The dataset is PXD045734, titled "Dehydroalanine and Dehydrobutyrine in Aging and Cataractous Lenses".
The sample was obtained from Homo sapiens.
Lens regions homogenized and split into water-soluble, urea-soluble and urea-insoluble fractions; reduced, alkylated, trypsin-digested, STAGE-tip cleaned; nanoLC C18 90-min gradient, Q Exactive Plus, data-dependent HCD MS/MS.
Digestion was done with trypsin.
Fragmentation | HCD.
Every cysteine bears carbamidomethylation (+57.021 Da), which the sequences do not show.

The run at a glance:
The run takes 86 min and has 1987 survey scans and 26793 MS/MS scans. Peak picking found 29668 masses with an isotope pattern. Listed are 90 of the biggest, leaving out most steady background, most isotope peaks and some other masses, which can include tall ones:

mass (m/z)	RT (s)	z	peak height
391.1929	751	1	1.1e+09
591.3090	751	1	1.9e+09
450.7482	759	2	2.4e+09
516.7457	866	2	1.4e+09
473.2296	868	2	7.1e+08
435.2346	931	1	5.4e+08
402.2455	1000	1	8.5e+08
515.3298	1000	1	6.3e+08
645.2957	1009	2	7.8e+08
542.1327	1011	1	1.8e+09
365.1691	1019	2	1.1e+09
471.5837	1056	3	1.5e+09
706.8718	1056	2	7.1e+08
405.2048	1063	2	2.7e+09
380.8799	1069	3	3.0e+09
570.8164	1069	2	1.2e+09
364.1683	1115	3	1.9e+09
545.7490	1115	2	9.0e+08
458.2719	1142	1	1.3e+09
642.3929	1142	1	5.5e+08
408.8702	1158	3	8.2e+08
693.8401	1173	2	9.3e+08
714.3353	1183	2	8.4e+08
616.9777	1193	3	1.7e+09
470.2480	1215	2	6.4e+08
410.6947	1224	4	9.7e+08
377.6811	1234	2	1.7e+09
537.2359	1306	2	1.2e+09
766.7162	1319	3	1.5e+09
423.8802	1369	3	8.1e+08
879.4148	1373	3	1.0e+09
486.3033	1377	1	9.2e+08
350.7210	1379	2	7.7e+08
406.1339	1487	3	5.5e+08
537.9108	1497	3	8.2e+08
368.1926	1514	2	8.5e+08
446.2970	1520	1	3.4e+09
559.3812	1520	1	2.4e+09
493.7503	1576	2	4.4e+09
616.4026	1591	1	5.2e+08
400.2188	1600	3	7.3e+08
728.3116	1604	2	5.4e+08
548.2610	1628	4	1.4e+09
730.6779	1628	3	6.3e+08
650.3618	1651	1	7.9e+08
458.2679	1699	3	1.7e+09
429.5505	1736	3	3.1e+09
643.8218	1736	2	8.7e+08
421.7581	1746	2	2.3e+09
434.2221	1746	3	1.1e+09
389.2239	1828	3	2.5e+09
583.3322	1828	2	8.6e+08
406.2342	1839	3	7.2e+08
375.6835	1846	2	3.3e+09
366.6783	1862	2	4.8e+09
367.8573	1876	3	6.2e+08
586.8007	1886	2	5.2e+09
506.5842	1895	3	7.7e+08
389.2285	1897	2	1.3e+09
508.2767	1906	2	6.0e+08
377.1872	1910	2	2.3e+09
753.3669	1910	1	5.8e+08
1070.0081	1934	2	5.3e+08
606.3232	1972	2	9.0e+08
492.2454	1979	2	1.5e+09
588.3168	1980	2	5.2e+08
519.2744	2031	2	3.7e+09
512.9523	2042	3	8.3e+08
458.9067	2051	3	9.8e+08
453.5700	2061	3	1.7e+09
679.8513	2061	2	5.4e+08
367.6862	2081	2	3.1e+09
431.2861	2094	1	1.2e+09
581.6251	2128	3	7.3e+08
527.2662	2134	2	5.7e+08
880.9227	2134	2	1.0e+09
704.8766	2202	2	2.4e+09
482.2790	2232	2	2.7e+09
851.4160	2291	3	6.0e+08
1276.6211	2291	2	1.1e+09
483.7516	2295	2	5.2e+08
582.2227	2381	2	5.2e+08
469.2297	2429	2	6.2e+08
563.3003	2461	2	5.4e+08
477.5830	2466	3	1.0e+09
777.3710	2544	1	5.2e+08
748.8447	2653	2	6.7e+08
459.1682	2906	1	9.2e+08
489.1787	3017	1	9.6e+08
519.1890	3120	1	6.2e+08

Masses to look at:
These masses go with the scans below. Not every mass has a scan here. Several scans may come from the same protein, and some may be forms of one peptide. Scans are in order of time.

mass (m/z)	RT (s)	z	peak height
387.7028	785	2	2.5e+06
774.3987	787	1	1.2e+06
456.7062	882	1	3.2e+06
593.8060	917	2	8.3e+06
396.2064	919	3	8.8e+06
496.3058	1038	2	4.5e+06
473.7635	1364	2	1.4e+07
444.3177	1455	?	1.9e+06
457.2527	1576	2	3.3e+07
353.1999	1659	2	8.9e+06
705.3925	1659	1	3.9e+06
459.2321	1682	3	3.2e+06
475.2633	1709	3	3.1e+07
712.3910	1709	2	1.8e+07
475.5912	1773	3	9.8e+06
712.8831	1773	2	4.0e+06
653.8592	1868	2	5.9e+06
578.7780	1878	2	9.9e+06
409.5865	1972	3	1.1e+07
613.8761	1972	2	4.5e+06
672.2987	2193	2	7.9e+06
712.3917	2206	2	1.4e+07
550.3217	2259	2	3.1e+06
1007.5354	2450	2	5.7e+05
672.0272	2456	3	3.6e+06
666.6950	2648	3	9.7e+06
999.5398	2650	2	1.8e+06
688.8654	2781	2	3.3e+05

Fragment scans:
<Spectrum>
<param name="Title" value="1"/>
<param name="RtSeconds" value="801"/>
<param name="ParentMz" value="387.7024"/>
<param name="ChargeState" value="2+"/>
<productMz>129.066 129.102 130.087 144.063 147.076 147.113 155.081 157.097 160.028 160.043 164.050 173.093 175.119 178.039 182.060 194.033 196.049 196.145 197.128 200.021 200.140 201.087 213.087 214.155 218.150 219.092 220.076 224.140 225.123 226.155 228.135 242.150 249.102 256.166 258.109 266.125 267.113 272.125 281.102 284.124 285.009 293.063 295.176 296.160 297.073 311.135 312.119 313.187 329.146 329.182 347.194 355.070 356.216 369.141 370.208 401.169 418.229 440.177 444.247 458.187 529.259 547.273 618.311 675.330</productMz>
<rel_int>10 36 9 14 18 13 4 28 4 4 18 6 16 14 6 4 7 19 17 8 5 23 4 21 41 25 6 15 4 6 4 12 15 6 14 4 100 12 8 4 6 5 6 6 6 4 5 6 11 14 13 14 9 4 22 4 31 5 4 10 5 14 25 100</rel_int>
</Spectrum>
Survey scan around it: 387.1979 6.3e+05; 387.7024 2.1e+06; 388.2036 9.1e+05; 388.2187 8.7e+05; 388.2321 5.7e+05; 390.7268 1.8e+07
Assigned peaks: y1 147.113; y2 218.150; y3 347.194; y4 418.229; y5 547.273; y6 618.311; y7 675.330; b2 157.097; b3 228.135; y1-NH3 130.087; y3-H2O 329.182; y5-H2O 529.259; a2 129.102; a3 200.140; internal-GAE 258.109; internal-AEA 272.125; internal-GAEA 329.146; internal-AEAE 401.169
Rank 1: VGAEAEAK
Confidence: high

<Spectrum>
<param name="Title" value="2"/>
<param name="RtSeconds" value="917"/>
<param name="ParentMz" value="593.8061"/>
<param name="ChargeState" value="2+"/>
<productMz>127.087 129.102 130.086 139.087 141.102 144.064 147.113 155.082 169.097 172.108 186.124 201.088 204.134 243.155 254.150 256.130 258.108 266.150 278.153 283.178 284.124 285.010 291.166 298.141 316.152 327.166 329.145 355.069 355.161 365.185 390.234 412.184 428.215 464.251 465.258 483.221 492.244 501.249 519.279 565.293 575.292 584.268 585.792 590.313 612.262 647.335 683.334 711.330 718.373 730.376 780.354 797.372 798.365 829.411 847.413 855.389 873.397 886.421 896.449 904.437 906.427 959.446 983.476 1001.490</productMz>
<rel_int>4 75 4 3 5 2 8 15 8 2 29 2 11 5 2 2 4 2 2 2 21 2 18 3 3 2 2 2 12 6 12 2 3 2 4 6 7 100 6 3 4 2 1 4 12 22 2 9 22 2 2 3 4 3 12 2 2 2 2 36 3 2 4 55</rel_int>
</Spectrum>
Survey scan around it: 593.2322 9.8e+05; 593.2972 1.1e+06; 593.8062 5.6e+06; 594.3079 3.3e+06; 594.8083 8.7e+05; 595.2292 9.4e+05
Assigned peaks: y1 147.113; y2 204.134; y3 291.166; y4 390.234; y5 519.279; y6 590.313; y7 647.335; y8 718.373; y9 847.413; y10 904.437; y11 1001.490; y11 2+ 501.249; y12 2+ 565.293; b2 186.124; b3 283.178; b9 797.372; b10 896.449; b11 983.476; b11 2+ 492.244; y1-H2O 129.102; y1-NH3 130.086; y9-H2O 829.411; y10-H2O 886.421; b2-NH3 169.097; b3-NH3 266.150; b9-NH3 780.354; internal-PG-CO 127.087; internal-PG 155.082; internal-EA 201.088; internal-GEA 258.108; internal-PGE 284.124; internal-EVS-H2O 298.141; internal-EVS 316.152; internal-EAGA 329.145; internal-PGEA 355.161; internal-PGEAG 412.184; internal-PGEAGA 483.221
Rank 1: GKPGEAGAEVSGK
Confidence: high

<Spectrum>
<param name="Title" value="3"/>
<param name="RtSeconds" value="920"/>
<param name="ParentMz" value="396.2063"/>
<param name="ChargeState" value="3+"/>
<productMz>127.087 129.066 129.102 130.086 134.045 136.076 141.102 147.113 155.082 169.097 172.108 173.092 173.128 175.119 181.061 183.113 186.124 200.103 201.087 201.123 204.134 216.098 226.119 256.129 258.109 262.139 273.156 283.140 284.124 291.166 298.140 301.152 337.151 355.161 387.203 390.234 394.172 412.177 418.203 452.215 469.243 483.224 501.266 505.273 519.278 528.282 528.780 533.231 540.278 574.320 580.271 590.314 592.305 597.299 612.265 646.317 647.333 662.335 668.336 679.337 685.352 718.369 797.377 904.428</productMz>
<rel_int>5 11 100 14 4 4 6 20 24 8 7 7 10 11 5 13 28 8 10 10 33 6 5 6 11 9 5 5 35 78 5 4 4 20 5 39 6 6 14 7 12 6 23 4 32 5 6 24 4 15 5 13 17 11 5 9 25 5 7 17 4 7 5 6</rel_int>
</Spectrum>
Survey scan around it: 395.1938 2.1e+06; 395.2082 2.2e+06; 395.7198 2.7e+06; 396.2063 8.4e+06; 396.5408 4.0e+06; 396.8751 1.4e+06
Same neutral mass as scan 2, in a different charge state and at about the same time. The peaks in common include that scan's y2, y3, y4, y5, y6, y7, y8 and y10.
Assigned peaks: y1 147.113; y2 204.134; y3 291.166; y4 390.234; y5 519.278; y6 590.314; y7 647.333; y8 718.369; y10 904.428; b2 186.124; b5 469.243; b6 540.278; b7 597.299; b8 668.336; b9 797.377; y1-H2O 129.102; y1-NH3 130.086; y3-H2O 273.156; y5-H2O 501.266; b2-NH3 169.097; b5-NH3 452.215; b5-H2O 2+ 226.119; b7-NH3 580.271; internal-PG-CO 127.087; internal-AG 129.066; internal-PG 155.082; internal-EA-CO 173.092; internal-AGA 200.103; internal-EA 201.087; internal-GEA 258.109; internal-PGE 284.124; internal-PGEA 355.161
Rank 1: GKPGEAGAEVSGK
Confidence: high

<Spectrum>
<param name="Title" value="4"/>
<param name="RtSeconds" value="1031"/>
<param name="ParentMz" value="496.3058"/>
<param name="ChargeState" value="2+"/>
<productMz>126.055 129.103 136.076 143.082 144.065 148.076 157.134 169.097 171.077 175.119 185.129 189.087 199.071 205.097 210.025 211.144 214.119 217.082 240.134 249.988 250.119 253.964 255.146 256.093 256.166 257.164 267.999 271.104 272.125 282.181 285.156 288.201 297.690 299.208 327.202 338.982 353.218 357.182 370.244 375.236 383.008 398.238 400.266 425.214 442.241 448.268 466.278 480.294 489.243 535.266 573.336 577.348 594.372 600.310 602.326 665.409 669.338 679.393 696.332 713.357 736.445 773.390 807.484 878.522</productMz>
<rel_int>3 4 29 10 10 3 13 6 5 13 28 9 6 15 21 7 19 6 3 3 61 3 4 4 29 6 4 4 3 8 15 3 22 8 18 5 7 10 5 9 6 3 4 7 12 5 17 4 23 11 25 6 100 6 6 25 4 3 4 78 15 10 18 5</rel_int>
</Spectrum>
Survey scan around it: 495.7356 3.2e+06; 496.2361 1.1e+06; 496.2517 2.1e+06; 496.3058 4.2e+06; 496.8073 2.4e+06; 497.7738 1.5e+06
Assigned peaks: y3 400.266; y5 594.372; y5 2+ 297.690; y6 665.409; y7 736.445; y8 807.484; y9 878.522; b2 185.129; b3 256.166; b4 327.202; b5 398.238; y1-H2O 129.103; y4-NH3 480.294; y5-NH3 577.348; a2 157.134; a4 299.208; a5 370.244; internal-AAA 214.119; internal-AAP 240.134; internal-AAAA 285.156; internal-PPPR 448.268
Rank 1: LAAAAPPPRK
Confidence: high

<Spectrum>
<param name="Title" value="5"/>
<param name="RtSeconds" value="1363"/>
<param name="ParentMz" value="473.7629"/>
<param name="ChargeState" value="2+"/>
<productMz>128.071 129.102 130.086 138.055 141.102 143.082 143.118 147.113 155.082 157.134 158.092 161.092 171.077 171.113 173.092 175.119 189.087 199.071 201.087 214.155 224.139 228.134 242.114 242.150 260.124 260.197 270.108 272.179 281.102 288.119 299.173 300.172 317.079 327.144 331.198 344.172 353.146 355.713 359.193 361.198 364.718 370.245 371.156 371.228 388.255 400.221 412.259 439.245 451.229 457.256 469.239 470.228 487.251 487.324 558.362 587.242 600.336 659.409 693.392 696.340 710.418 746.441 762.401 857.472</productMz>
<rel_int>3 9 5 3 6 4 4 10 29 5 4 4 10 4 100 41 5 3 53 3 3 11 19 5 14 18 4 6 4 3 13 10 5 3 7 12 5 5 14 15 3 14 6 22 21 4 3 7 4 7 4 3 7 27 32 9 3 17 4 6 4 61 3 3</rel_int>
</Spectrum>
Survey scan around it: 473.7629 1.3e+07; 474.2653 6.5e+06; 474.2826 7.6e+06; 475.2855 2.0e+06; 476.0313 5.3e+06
Assigned peaks: y1 147.113; y2 260.197; y3 388.255; y4 487.324; y5 558.362; y6 659.409; y7 746.441; b2 201.087; b3 288.119; y1-H2O 129.102; y1-NH3 130.086; y3-H2O 370.245; y3-NH3 371.228; y7-H2O 2+ 364.718; y8-H2O 857.472; b3-H2O 270.108; b4-H2O 371.156; a2 173.092; a3 260.124; internal-AV-CO 143.118; internal-ST-CO 161.092; internal-ST-H2O 171.077; internal-AV 171.113; internal-ST 189.087; internal-QL-CO 214.155; internal-VQ 228.134; internal-QL 242.150; internal-AVQ 299.173; internal-STAV 359.193; internal-TAVQ 400.221; internal-AVQL 412.259
Rank 1: AESTAVQLK
Confidence: high

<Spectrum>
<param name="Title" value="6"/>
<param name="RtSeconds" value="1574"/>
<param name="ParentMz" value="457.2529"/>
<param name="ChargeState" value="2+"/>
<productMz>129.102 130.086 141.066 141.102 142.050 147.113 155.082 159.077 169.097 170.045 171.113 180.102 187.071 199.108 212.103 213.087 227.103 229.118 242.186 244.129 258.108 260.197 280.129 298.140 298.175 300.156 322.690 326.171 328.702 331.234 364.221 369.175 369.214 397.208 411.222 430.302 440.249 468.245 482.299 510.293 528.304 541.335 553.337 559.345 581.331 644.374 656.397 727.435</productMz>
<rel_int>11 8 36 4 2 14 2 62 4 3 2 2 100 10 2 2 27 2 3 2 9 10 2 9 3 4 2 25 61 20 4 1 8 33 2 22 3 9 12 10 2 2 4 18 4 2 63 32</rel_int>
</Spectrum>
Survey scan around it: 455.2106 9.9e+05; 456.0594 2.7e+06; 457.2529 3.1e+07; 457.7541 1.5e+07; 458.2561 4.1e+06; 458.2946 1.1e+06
Assigned peaks: y1 147.113; y2 260.197; y3 331.234; y4 430.302; y5 559.345; y6 656.397; y6 2+ 328.702; y7 727.435; y7 2+ 364.221; b2 187.071; b3 258.108; y1-H2O 129.102; y1-NH3 130.086; y2-H2O 242.186; y5-H2O 541.335; a2 159.077; internal-AP-CO 141.102; internal-AP 169.097; internal-VA 171.113; internal-PE-CO 199.108; internal-PE 227.103; internal-EV 229.118; internal-EAP-H2O 280.129; internal-EAP 298.140; internal-EVA 300.156; internal-PEV 326.171; internal-APEV 397.208; internal-PEVAL 510.293
Rank 1: GEAPEVALK
Confidence: high

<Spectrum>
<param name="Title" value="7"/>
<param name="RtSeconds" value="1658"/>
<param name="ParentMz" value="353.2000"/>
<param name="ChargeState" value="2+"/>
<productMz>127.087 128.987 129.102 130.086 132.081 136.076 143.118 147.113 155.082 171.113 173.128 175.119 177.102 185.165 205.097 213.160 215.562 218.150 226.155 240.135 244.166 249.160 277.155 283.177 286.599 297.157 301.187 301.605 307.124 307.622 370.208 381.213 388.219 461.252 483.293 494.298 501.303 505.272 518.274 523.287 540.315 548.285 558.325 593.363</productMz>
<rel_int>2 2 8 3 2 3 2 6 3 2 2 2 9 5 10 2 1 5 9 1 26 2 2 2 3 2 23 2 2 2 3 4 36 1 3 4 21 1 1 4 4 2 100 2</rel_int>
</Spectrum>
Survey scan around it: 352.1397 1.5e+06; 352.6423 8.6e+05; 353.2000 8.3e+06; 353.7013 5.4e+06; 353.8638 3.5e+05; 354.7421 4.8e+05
Assigned peaks: y1 147.113; y2 244.166; y3 301.187; y4 388.219; y5 501.303; y6 558.325; b2 205.097; y1-H2O 129.102; y1-NH3 130.086; y2-H2O 226.155; y3-H2O 283.177; y4-H2O 370.208; y5-H2O 483.293; y6-H2O 540.315; a2 177.102; internal-GP-CO 127.087; internal-GL-CO 143.118; internal-GP 155.082; internal-GL 171.113
Rank 1: FGLSGPK
Confidence: high

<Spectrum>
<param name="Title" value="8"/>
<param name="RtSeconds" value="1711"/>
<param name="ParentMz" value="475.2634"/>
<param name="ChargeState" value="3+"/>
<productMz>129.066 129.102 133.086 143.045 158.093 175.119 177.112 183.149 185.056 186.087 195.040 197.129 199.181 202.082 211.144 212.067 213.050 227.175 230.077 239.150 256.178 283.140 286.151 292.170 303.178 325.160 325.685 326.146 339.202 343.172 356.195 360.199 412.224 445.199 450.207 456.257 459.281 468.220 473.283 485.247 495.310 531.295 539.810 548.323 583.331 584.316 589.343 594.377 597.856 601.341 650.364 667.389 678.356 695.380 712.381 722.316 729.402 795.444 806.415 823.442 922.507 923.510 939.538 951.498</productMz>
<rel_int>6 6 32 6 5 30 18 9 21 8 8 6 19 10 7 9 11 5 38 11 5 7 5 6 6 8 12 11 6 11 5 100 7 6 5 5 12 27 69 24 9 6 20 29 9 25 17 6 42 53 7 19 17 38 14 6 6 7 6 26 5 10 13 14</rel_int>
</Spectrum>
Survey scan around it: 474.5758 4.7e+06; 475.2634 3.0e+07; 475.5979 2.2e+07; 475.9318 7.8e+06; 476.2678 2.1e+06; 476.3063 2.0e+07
Assigned peaks: y1 175.119; y2 303.178; y3 360.199; y4 473.283; y5 601.341; y6 729.402; y8 939.538; y9 2+ 548.323; y10 2+ 597.856; b2 230.077; b4 485.247; b6 695.380; b7 823.442; b7 2+ 412.224; b8 951.498; y1-NH3 158.093; y2-NH3 286.151; y3-NH3 343.172; y4-NH3 456.257; y5-NH3 584.316; y8-NH3 922.507; y9-NH3 2+ 539.810; y10-NH3 2+ 589.343; b2-H2O 212.067; b2-NH3 213.050; b4-NH3 468.220; b5-NH3 2+ 283.140; b6-NH3 678.356; b7-NH3 806.415; a2 202.082; a6 667.389; a7 795.444; a8 923.510; internal-PL-CO 183.149; internal-GQ 186.087; internal-PL 211.144; internal-VR 256.178; internal-PLQ 339.202
Rank 1: DNVRPLQQLGQR
Confidence: high

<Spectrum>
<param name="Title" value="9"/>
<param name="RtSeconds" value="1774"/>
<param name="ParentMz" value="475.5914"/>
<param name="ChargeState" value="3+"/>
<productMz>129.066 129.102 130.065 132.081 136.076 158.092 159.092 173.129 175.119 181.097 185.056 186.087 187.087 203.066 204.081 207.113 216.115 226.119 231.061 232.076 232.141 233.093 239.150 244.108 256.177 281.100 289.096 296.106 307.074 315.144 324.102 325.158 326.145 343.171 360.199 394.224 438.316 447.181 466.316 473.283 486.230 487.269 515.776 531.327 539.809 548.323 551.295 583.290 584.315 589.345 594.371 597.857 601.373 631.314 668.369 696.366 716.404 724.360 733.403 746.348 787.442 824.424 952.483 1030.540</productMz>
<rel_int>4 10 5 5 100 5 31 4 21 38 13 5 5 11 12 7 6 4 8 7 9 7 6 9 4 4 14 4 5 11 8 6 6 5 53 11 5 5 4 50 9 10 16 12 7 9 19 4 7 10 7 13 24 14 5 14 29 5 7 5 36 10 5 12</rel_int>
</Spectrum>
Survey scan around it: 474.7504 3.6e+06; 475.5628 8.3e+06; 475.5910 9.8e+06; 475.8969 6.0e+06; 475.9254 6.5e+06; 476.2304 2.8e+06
Compared with scan 8, the neutral mass is about 0.98 Da heavier. Shared peaks include scan 8's y1, y3, y4, y9 2+ and y10 2+. Moved by the same mass: that scan's b2 to 231.061, b4 to 486.230, b6 to 696.366, b7 to 824.424, b8 to 952.483.
Assigned peaks: y1 175.119; y3 360.199; y4 473.283; y9 2+ 548.323; y10 2+ 597.857; b2 231.061; b4 486.230; b6 696.366; b7 824.424; b8 952.483; y1-NH3 158.092; y3-NH3 343.171; y5-NH3 584.315; y9-NH3 2+ 539.809; y10-NH3 2+ 589.345; a2 203.066; a6 668.369; internal-VRPL 466.316
Rank 1: DN(deam)VRPLQQLGQR
Confidence: high

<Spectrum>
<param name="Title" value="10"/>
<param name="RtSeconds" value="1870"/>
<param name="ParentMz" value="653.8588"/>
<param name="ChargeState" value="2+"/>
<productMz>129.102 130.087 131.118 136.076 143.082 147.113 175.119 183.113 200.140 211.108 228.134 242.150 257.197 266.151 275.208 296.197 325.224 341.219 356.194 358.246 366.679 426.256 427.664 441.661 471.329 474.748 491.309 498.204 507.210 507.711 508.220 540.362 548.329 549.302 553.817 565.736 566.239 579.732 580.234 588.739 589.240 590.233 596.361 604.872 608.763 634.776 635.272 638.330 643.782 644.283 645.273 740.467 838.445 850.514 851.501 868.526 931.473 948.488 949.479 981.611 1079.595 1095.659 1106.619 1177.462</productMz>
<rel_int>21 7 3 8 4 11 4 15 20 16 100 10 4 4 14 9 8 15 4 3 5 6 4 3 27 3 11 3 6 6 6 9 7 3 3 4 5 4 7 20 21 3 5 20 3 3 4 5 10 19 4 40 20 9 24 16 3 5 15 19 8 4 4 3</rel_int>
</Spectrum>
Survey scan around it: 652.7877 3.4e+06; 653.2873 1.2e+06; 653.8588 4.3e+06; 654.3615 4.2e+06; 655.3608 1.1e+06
Assigned peaks: y1 147.113; y2 275.208; y4 471.329; y5 638.330; y7 838.445; y9 1079.595; b2 228.134; b3 341.219; y1-H2O 129.102; y1-NH3 130.087; y2-H2O 257.197; y7-H3PO4 740.467; y8-H3PO4 868.526; y8-H2O 948.488; y8-NH3 949.479; y8-H2O 2+ 474.748; y9-H3PO4 981.611; y9-H3PO4 2+ 491.309; y10-H3PO4 1095.659; y10-H3PO4 2+ 548.329; b2-NH3 211.108; a2 200.140; precursor-H3PO4 2+ 604.872; internal-IQ 242.150; internal-PVK 325.224; internal-NIQ 356.194
Rank 1: LNIQSLS(ph)PVKK
Confidence: high

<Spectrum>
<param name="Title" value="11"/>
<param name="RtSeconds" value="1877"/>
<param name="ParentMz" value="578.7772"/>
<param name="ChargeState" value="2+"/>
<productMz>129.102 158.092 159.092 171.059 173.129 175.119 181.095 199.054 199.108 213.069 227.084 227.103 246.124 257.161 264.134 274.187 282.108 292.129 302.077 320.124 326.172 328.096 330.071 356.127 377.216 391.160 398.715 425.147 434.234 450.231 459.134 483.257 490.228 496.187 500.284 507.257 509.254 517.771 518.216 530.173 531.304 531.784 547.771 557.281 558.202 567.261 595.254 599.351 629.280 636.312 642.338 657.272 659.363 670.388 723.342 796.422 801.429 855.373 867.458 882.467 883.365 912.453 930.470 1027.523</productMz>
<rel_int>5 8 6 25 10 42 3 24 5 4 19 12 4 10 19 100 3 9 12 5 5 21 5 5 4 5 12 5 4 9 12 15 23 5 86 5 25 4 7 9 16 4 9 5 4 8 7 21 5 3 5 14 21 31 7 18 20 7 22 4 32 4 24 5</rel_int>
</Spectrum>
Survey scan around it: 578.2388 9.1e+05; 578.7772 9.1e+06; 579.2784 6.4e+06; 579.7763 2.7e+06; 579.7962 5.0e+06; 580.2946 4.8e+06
Assigned peaks: no assignments
Rank 1: none found

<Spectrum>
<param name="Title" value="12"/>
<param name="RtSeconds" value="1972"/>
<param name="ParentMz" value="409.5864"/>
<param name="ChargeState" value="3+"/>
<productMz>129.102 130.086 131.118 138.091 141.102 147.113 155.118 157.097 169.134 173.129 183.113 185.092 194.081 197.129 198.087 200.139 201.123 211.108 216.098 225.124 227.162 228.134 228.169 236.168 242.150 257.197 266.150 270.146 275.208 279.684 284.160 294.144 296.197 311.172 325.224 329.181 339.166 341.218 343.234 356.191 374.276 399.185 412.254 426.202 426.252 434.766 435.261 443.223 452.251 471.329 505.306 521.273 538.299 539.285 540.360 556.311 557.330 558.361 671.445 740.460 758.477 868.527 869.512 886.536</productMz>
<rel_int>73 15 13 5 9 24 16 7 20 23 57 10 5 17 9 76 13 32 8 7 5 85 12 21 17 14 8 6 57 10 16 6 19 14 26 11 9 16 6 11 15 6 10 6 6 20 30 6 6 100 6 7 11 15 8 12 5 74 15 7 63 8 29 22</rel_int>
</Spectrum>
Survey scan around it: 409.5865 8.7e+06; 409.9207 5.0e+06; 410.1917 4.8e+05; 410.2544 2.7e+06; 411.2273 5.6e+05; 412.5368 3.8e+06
Against scan 10, the neutral mass is about 79.97 Da lighter. The peaks in common include that scan's b2, b3, y1, y2 and y4. Moved by the same mass: that scan's y5 to 558.361, y7 to 758.477.
Assigned peaks: y1 147.113; y2 275.208; y3 374.276; y4 471.329; y4 2+ 236.168; y5 558.361; y5 2+ 279.684; y6 671.445; y7 758.477; y8 886.536; y10 2+ 557.330; b2 228.134; b3 341.218; b5 556.311; y1-H2O 129.102; y1-NH3 130.086; y2-H2O 257.197; y7-H2O 740.460; y8-H2O 868.527; y8-NH3 869.512; y8-H2O 2+ 434.766; y8-NH3 2+ 435.261; b2-NH3 211.108; b4-NH3 452.251; b5-H2O 538.299; b5-NH3 539.285; a2 200.139; internal-SP-CO 157.097; internal-PV-CO 169.134; internal-SL-CO 173.129; internal-SL-H2O 183.113; internal-SP 185.092; internal-PV 197.129; internal-QS-H2O 198.087; internal-SL 201.123; internal-QS 216.098; internal-VK 228.169; internal-IQ 242.150; internal-SPV-H2O 266.150; internal-SPV 284.160; internal-IQS-H2O 311.172; internal-PVK 325.224; internal-IQS 329.181; internal-NIQ 356.191; internal-SPVK 412.254; internal-NIQS 443.223
Rank 1: LNIQSLSPVKK
Confidence: high

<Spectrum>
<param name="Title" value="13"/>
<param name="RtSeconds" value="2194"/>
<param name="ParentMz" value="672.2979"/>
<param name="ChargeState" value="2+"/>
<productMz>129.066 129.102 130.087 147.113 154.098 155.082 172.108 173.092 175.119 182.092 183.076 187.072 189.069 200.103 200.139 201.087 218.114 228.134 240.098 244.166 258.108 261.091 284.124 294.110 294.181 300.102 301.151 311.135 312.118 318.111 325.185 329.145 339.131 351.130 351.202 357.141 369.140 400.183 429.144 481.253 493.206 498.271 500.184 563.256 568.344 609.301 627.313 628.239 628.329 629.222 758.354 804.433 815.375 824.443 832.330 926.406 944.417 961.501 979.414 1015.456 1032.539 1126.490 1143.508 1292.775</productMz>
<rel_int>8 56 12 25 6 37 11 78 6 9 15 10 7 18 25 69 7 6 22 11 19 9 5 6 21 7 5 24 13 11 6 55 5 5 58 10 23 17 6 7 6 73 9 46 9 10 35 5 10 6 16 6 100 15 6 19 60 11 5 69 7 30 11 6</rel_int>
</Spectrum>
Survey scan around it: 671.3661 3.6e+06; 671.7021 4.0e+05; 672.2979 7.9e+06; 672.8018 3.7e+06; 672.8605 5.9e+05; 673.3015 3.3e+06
Assigned peaks: y1 147.113; y2 294.181; y3 351.202; y4 498.271; y5 627.313; y6 758.354; y7 815.375; y8 944.417; y9 1015.456; y10 1143.508; b2 201.087; b3 329.145; b4 400.183; y1-H2O 129.102; y1-NH3 130.087; y5-H2O 609.301; y8-H2O 926.406; y10-NH3 1126.490; y10-H2O 2+ 563.256; b2-H2O 183.076; b3-H2O 311.135; b3-NH3 312.118; a2 173.092; a3 301.151; internal-QA-CO 172.108; internal-EG 187.072; internal-GM 189.069; internal-QA 200.103; internal-EQ-H2O 240.098; internal-EQ 258.108; internal-ME 261.091; internal-EGM-H2O 300.102; internal-EGM 318.111
Rank 1: AEQAEGMEFGFK
Confidence: high

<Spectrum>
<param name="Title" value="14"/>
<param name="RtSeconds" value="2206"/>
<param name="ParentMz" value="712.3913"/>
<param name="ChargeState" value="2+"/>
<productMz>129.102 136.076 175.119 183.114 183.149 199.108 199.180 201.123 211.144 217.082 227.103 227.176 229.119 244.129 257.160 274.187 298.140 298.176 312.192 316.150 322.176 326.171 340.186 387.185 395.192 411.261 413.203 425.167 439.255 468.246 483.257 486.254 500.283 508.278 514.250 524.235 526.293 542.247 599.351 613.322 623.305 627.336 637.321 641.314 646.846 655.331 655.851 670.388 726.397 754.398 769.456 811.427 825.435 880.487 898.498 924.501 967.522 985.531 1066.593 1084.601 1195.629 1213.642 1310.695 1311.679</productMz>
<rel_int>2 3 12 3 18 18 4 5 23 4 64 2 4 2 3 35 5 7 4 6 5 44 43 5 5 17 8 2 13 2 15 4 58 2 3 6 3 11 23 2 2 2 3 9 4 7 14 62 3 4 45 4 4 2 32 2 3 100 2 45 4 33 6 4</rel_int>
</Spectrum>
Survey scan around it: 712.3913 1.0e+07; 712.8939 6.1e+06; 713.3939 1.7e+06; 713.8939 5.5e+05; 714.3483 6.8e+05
Assigned peaks: y1 175.119; y2 274.187; y4 500.283; y5 599.351; y6 670.388; y7 769.456; y8 898.498; y9 985.531; y10 1084.601; y11 1213.642; y12 1310.695; y12 2+ 655.851; b2 211.144; b3 340.186; b4 439.255; b6 655.331; b7 754.398; b8 825.435; b9 924.501; y2-NH3 257.160; y4-NH3 483.257; y8-H2O 880.487; y9-H2O 967.522; y10-H2O 1066.593; y11-H2O 1195.629; y12-H2O 2+ 646.846; b3-H2O 322.176; b5-H2O 508.278; b6-H2O 637.321; a2 183.149; a3 312.192; a4 411.261; a6 627.336; internal-PE-CO 199.108; internal-EV-CO 201.123; internal-SE 217.082; internal-PE 227.103; internal-EV 229.119; internal-EVS-H2O 298.140; internal-EVS 316.150; internal-PEV 326.171; internal-SEVA 387.185; internal-PEVS 413.203; internal-PEVSE 542.247; internal-PEVSEV 641.314
Rank 1: LPEVSEVAVPEVR
Confidence: high

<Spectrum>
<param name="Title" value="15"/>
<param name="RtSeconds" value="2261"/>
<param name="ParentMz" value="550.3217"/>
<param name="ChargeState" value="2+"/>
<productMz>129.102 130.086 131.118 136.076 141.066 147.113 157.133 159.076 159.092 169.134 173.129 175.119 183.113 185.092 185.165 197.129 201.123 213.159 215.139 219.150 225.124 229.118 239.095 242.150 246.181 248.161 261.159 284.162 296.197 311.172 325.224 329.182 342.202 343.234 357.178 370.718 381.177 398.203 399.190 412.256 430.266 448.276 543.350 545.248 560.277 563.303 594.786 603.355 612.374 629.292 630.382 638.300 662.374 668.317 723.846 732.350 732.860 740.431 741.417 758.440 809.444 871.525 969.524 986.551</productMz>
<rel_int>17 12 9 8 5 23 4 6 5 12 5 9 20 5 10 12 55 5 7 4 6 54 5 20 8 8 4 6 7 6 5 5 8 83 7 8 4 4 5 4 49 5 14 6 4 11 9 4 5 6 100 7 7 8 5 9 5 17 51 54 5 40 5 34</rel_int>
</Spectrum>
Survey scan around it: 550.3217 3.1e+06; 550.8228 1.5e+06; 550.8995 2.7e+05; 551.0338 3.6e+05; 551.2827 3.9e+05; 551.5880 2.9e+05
Assigned peaks: y1 147.113; y2 246.181; y3 343.234; y4 430.266; y5 543.350; y6 630.382; y7 758.440; y8 871.525; y9 986.551; b2 229.118; b3 342.202; y1-H2O 129.102; y1-NH3 130.086; y3-H2O 325.224; y4-H2O 412.256; y6-H2O 612.374; y7-H2O 740.431; y7-NH3 741.417; y7-H2O 2+ 370.718; y9-NH3 969.524; a2 201.123; internal-PV-CO 169.134; internal-SP 185.092; internal-PV 197.129; internal-IQ 242.150; internal-SPV 284.162; internal-IQS-H2O 311.172; internal-IQS 329.182; internal-N(deam)IQ 357.178
Rank 1: LN(deam)IQSLSPVK
Confidence: high

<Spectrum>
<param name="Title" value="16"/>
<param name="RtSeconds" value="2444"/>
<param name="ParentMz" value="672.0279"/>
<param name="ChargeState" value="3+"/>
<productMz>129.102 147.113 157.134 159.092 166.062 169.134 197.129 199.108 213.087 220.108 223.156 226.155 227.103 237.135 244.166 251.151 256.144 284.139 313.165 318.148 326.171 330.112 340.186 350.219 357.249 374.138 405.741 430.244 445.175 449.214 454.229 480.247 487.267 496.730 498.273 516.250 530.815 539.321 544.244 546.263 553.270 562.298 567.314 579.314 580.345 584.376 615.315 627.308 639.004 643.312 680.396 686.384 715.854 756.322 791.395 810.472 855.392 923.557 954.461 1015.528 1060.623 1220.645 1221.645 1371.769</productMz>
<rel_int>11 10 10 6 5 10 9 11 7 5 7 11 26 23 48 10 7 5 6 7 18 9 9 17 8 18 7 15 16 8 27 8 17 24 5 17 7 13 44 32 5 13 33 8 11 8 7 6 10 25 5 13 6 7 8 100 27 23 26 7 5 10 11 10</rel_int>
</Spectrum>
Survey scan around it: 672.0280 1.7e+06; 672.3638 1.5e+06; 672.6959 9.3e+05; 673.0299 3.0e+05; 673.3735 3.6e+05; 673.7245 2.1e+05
Assigned peaks: y1 147.113; y2 244.166; y3 357.249; y5 584.376; y7 810.472; y7 2+ 405.741; y8 923.557; y9 1060.623; y9 2+ 530.815; y10 2+ 580.345; y12 1371.769; y12 2+ 686.384; y17 3+ 639.004; b2 197.129; b3 326.171; b5 544.244; b6 643.312; b8 855.392; b9 954.461; b10 2+ 546.263; b13 2+ 715.854; y1-H2O 129.102; y2-H2O 226.155; b5-CH4SO 480.247; b6-CH4SO 579.314; b8-CH4SO 791.395; a2 169.134; a5 516.250; a6 615.315; internal-PE-CO 199.108; internal-PD 213.087; internal-HL-CO 223.156; internal-PE 227.103; internal-VH 237.135; internal-HL 251.151; internal-M(ox)AV 318.148; internal-LPE 340.186; internal-VHL 350.219; internal-PEM(ox) 374.138; internal-PEM(ox)A 445.175; internal-PDVH 449.214; internal-PEVQ 454.229; internal-PDVHL 562.298; internal-PEVQL 567.314
Rank 1: VPEM(ox)AVPDVHLPEVQLPK
Confidence: fairly high

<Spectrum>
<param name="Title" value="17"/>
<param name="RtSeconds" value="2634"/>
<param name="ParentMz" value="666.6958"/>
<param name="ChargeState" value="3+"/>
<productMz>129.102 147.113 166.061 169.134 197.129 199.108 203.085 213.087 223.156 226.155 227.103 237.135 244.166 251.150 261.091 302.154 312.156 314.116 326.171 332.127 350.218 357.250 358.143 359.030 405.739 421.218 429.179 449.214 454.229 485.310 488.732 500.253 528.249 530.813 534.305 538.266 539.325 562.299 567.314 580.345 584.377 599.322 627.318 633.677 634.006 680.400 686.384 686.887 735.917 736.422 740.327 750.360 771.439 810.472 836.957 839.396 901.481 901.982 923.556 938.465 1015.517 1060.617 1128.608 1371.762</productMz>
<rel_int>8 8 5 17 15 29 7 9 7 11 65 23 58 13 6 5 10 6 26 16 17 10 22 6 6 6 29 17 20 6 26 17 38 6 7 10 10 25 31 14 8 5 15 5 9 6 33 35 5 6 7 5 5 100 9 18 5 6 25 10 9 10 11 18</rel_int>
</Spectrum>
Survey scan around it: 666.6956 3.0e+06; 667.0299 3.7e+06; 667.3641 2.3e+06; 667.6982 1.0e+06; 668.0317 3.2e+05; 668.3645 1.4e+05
Against scan 16, the neutral mass is about 16.00 Da lighter. Shared peaks include that scan's y7, y7 2+, y8, y9, y9 2+, y10 2+, y12 and y12 2+. Moved by the same mass, divided by the ion's charge: scan 16's b5 to 528.249, b6 to 627.318, b8 to 839.396, b9 to 938.465, b10 2+ to 538.266.
Assigned peaks: y1 147.113; y2 244.166; y3 357.250; y4 485.310; y5 584.377; y7 810.472; y7 2+ 405.739; y8 923.556; y9 1060.617; y9 2+ 530.813; y10 2+ 580.345; y12 1371.762; y12 2+ 686.384; y13 2+ 735.917; y14 2+ 771.439; y15 2+ 836.957; y16 2+ 901.481; y17 3+ 633.677; b2 197.129; b3 326.171; b5 528.249; b6 627.318; b8 839.396; b9 938.465; b10 2+ 538.266; y1-H2O 129.102; y2-H2O 226.155; a2 169.134; a5 500.253; a6 599.322; internal-PE-CO 199.108; internal-MA 203.085; internal-PD 213.087; internal-HL-CO 223.156; internal-PE 227.103; internal-VH 237.135; internal-HL 251.150; internal-EM 261.091; internal-MAV 302.154; internal-VPD 312.156; internal-EMA-H2O 314.116; internal-EMA 332.127; internal-VHL 350.218; internal-PEM 358.143; internal-PEMA 429.179; internal-PDVH 449.214; internal-PEVQ 454.229; internal-PDVHL 562.299; internal-PEVQL 567.314; y17 3+ M+1 634.006; y12 2+ M+1 686.887; y13 2+ M+1 736.422; y16 2+ M+1 901.982
Rank 1: VPEMAVPDVHLPEVQLPK
Confidence: high

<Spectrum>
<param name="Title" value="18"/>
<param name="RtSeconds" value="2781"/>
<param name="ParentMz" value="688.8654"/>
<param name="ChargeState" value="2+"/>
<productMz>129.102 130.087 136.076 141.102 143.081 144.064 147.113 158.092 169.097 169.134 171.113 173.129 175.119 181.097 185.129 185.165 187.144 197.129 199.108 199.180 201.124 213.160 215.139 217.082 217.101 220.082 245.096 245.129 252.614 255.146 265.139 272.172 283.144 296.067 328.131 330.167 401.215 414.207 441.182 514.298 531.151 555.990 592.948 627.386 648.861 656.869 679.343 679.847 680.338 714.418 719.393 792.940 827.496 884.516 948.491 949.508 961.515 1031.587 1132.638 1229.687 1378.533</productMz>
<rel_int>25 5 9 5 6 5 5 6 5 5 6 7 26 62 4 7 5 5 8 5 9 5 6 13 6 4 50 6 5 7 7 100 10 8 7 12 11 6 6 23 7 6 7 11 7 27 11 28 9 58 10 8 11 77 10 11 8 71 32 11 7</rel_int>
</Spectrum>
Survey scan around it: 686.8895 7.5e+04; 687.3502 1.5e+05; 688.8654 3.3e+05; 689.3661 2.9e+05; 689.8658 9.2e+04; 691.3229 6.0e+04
Assigned peaks: y1 175.119; y2 272.172; y3 401.215; y4 514.298; y5 627.386; y6 714.418; y7 827.496; y8 884.516; y9 1031.587; y10 1132.638; y11 1229.687; b2 245.096; y1-NH3 158.092; y2-NH3 255.146; b2-CH4SO 181.097; b3-H2O 328.131; a2 217.101; precursor-CH4SO 2+ 656.869; internal-GL 171.113; internal-LS-CO 173.129; internal-PT 199.108; internal-LS 201.124
Rank 1: M(ox)PTFGLSLLEPR
Confidence: fairly high
Lower-ranked matches: MP(ox)TFGLSLLEPR - very low
The peaks do not settle the modification site.

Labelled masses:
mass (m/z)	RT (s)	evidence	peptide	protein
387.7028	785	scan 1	VGAEAEAK	PRX
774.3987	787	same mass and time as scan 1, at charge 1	VGAEAEAK	PRX
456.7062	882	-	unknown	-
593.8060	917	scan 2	GKPGEAGAEVSGK	PRX
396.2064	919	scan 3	GKPGEAGAEVSGK	PRX
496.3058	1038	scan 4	LAAAAPPPRK	PRX
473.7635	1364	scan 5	AESTAVQLK	PRX
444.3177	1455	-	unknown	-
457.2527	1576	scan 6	GEAPEVALK	PRX
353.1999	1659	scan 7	FGLSGPK	PRX
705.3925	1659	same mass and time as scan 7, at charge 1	FGLSGPK	PRX
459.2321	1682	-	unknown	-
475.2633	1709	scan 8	DNVRPLQQLGQR	CA4
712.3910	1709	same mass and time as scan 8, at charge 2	DNVRPLQQLGQR	CA4
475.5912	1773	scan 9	DN(deam)VRPLQQLGQR	CA4
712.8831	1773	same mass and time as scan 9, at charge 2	DN(deam)VRPLQQLGQR	CA4
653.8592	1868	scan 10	LNIQSLS(ph)PVKK	PRX
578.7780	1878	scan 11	unknown	-
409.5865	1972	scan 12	LNIQSLSPVKK	PRX
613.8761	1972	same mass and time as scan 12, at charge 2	LNIQSLSPVKK	PRX
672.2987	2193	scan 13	AEQAEGMEFGFK	PRX
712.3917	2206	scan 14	LPEVSEVAVPEVR	PRX
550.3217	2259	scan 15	LN(deam)IQSLSPVK	PRX
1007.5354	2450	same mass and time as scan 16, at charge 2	VPEM(ox)AVPDVHLPEVQLPK	PRX
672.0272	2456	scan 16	VPEM(ox)AVPDVHLPEVQLPK	PRX
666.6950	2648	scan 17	VPEMAVPDVHLPEVQLPK	PRX
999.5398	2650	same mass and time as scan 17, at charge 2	VPEMAVPDVHLPEVQLPK	PRX
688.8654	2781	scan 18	M(ox)PTFGLSLLEPR (site uncertain)	PRX

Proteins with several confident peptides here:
- Scans 1, 2, 3, 4, 5, 6, 7, 10, 12, 13, 14, 15, 16, 17 and 18: 12 peptides of Periaxin (PRX, Q9BXM0). These scans cover residues 127-137, 207-216, 348-356, 393-404, 556-568, 608-625, 789-800, 818-830, 936-942, 971-978 and 1087-1095 of its 1461 residues.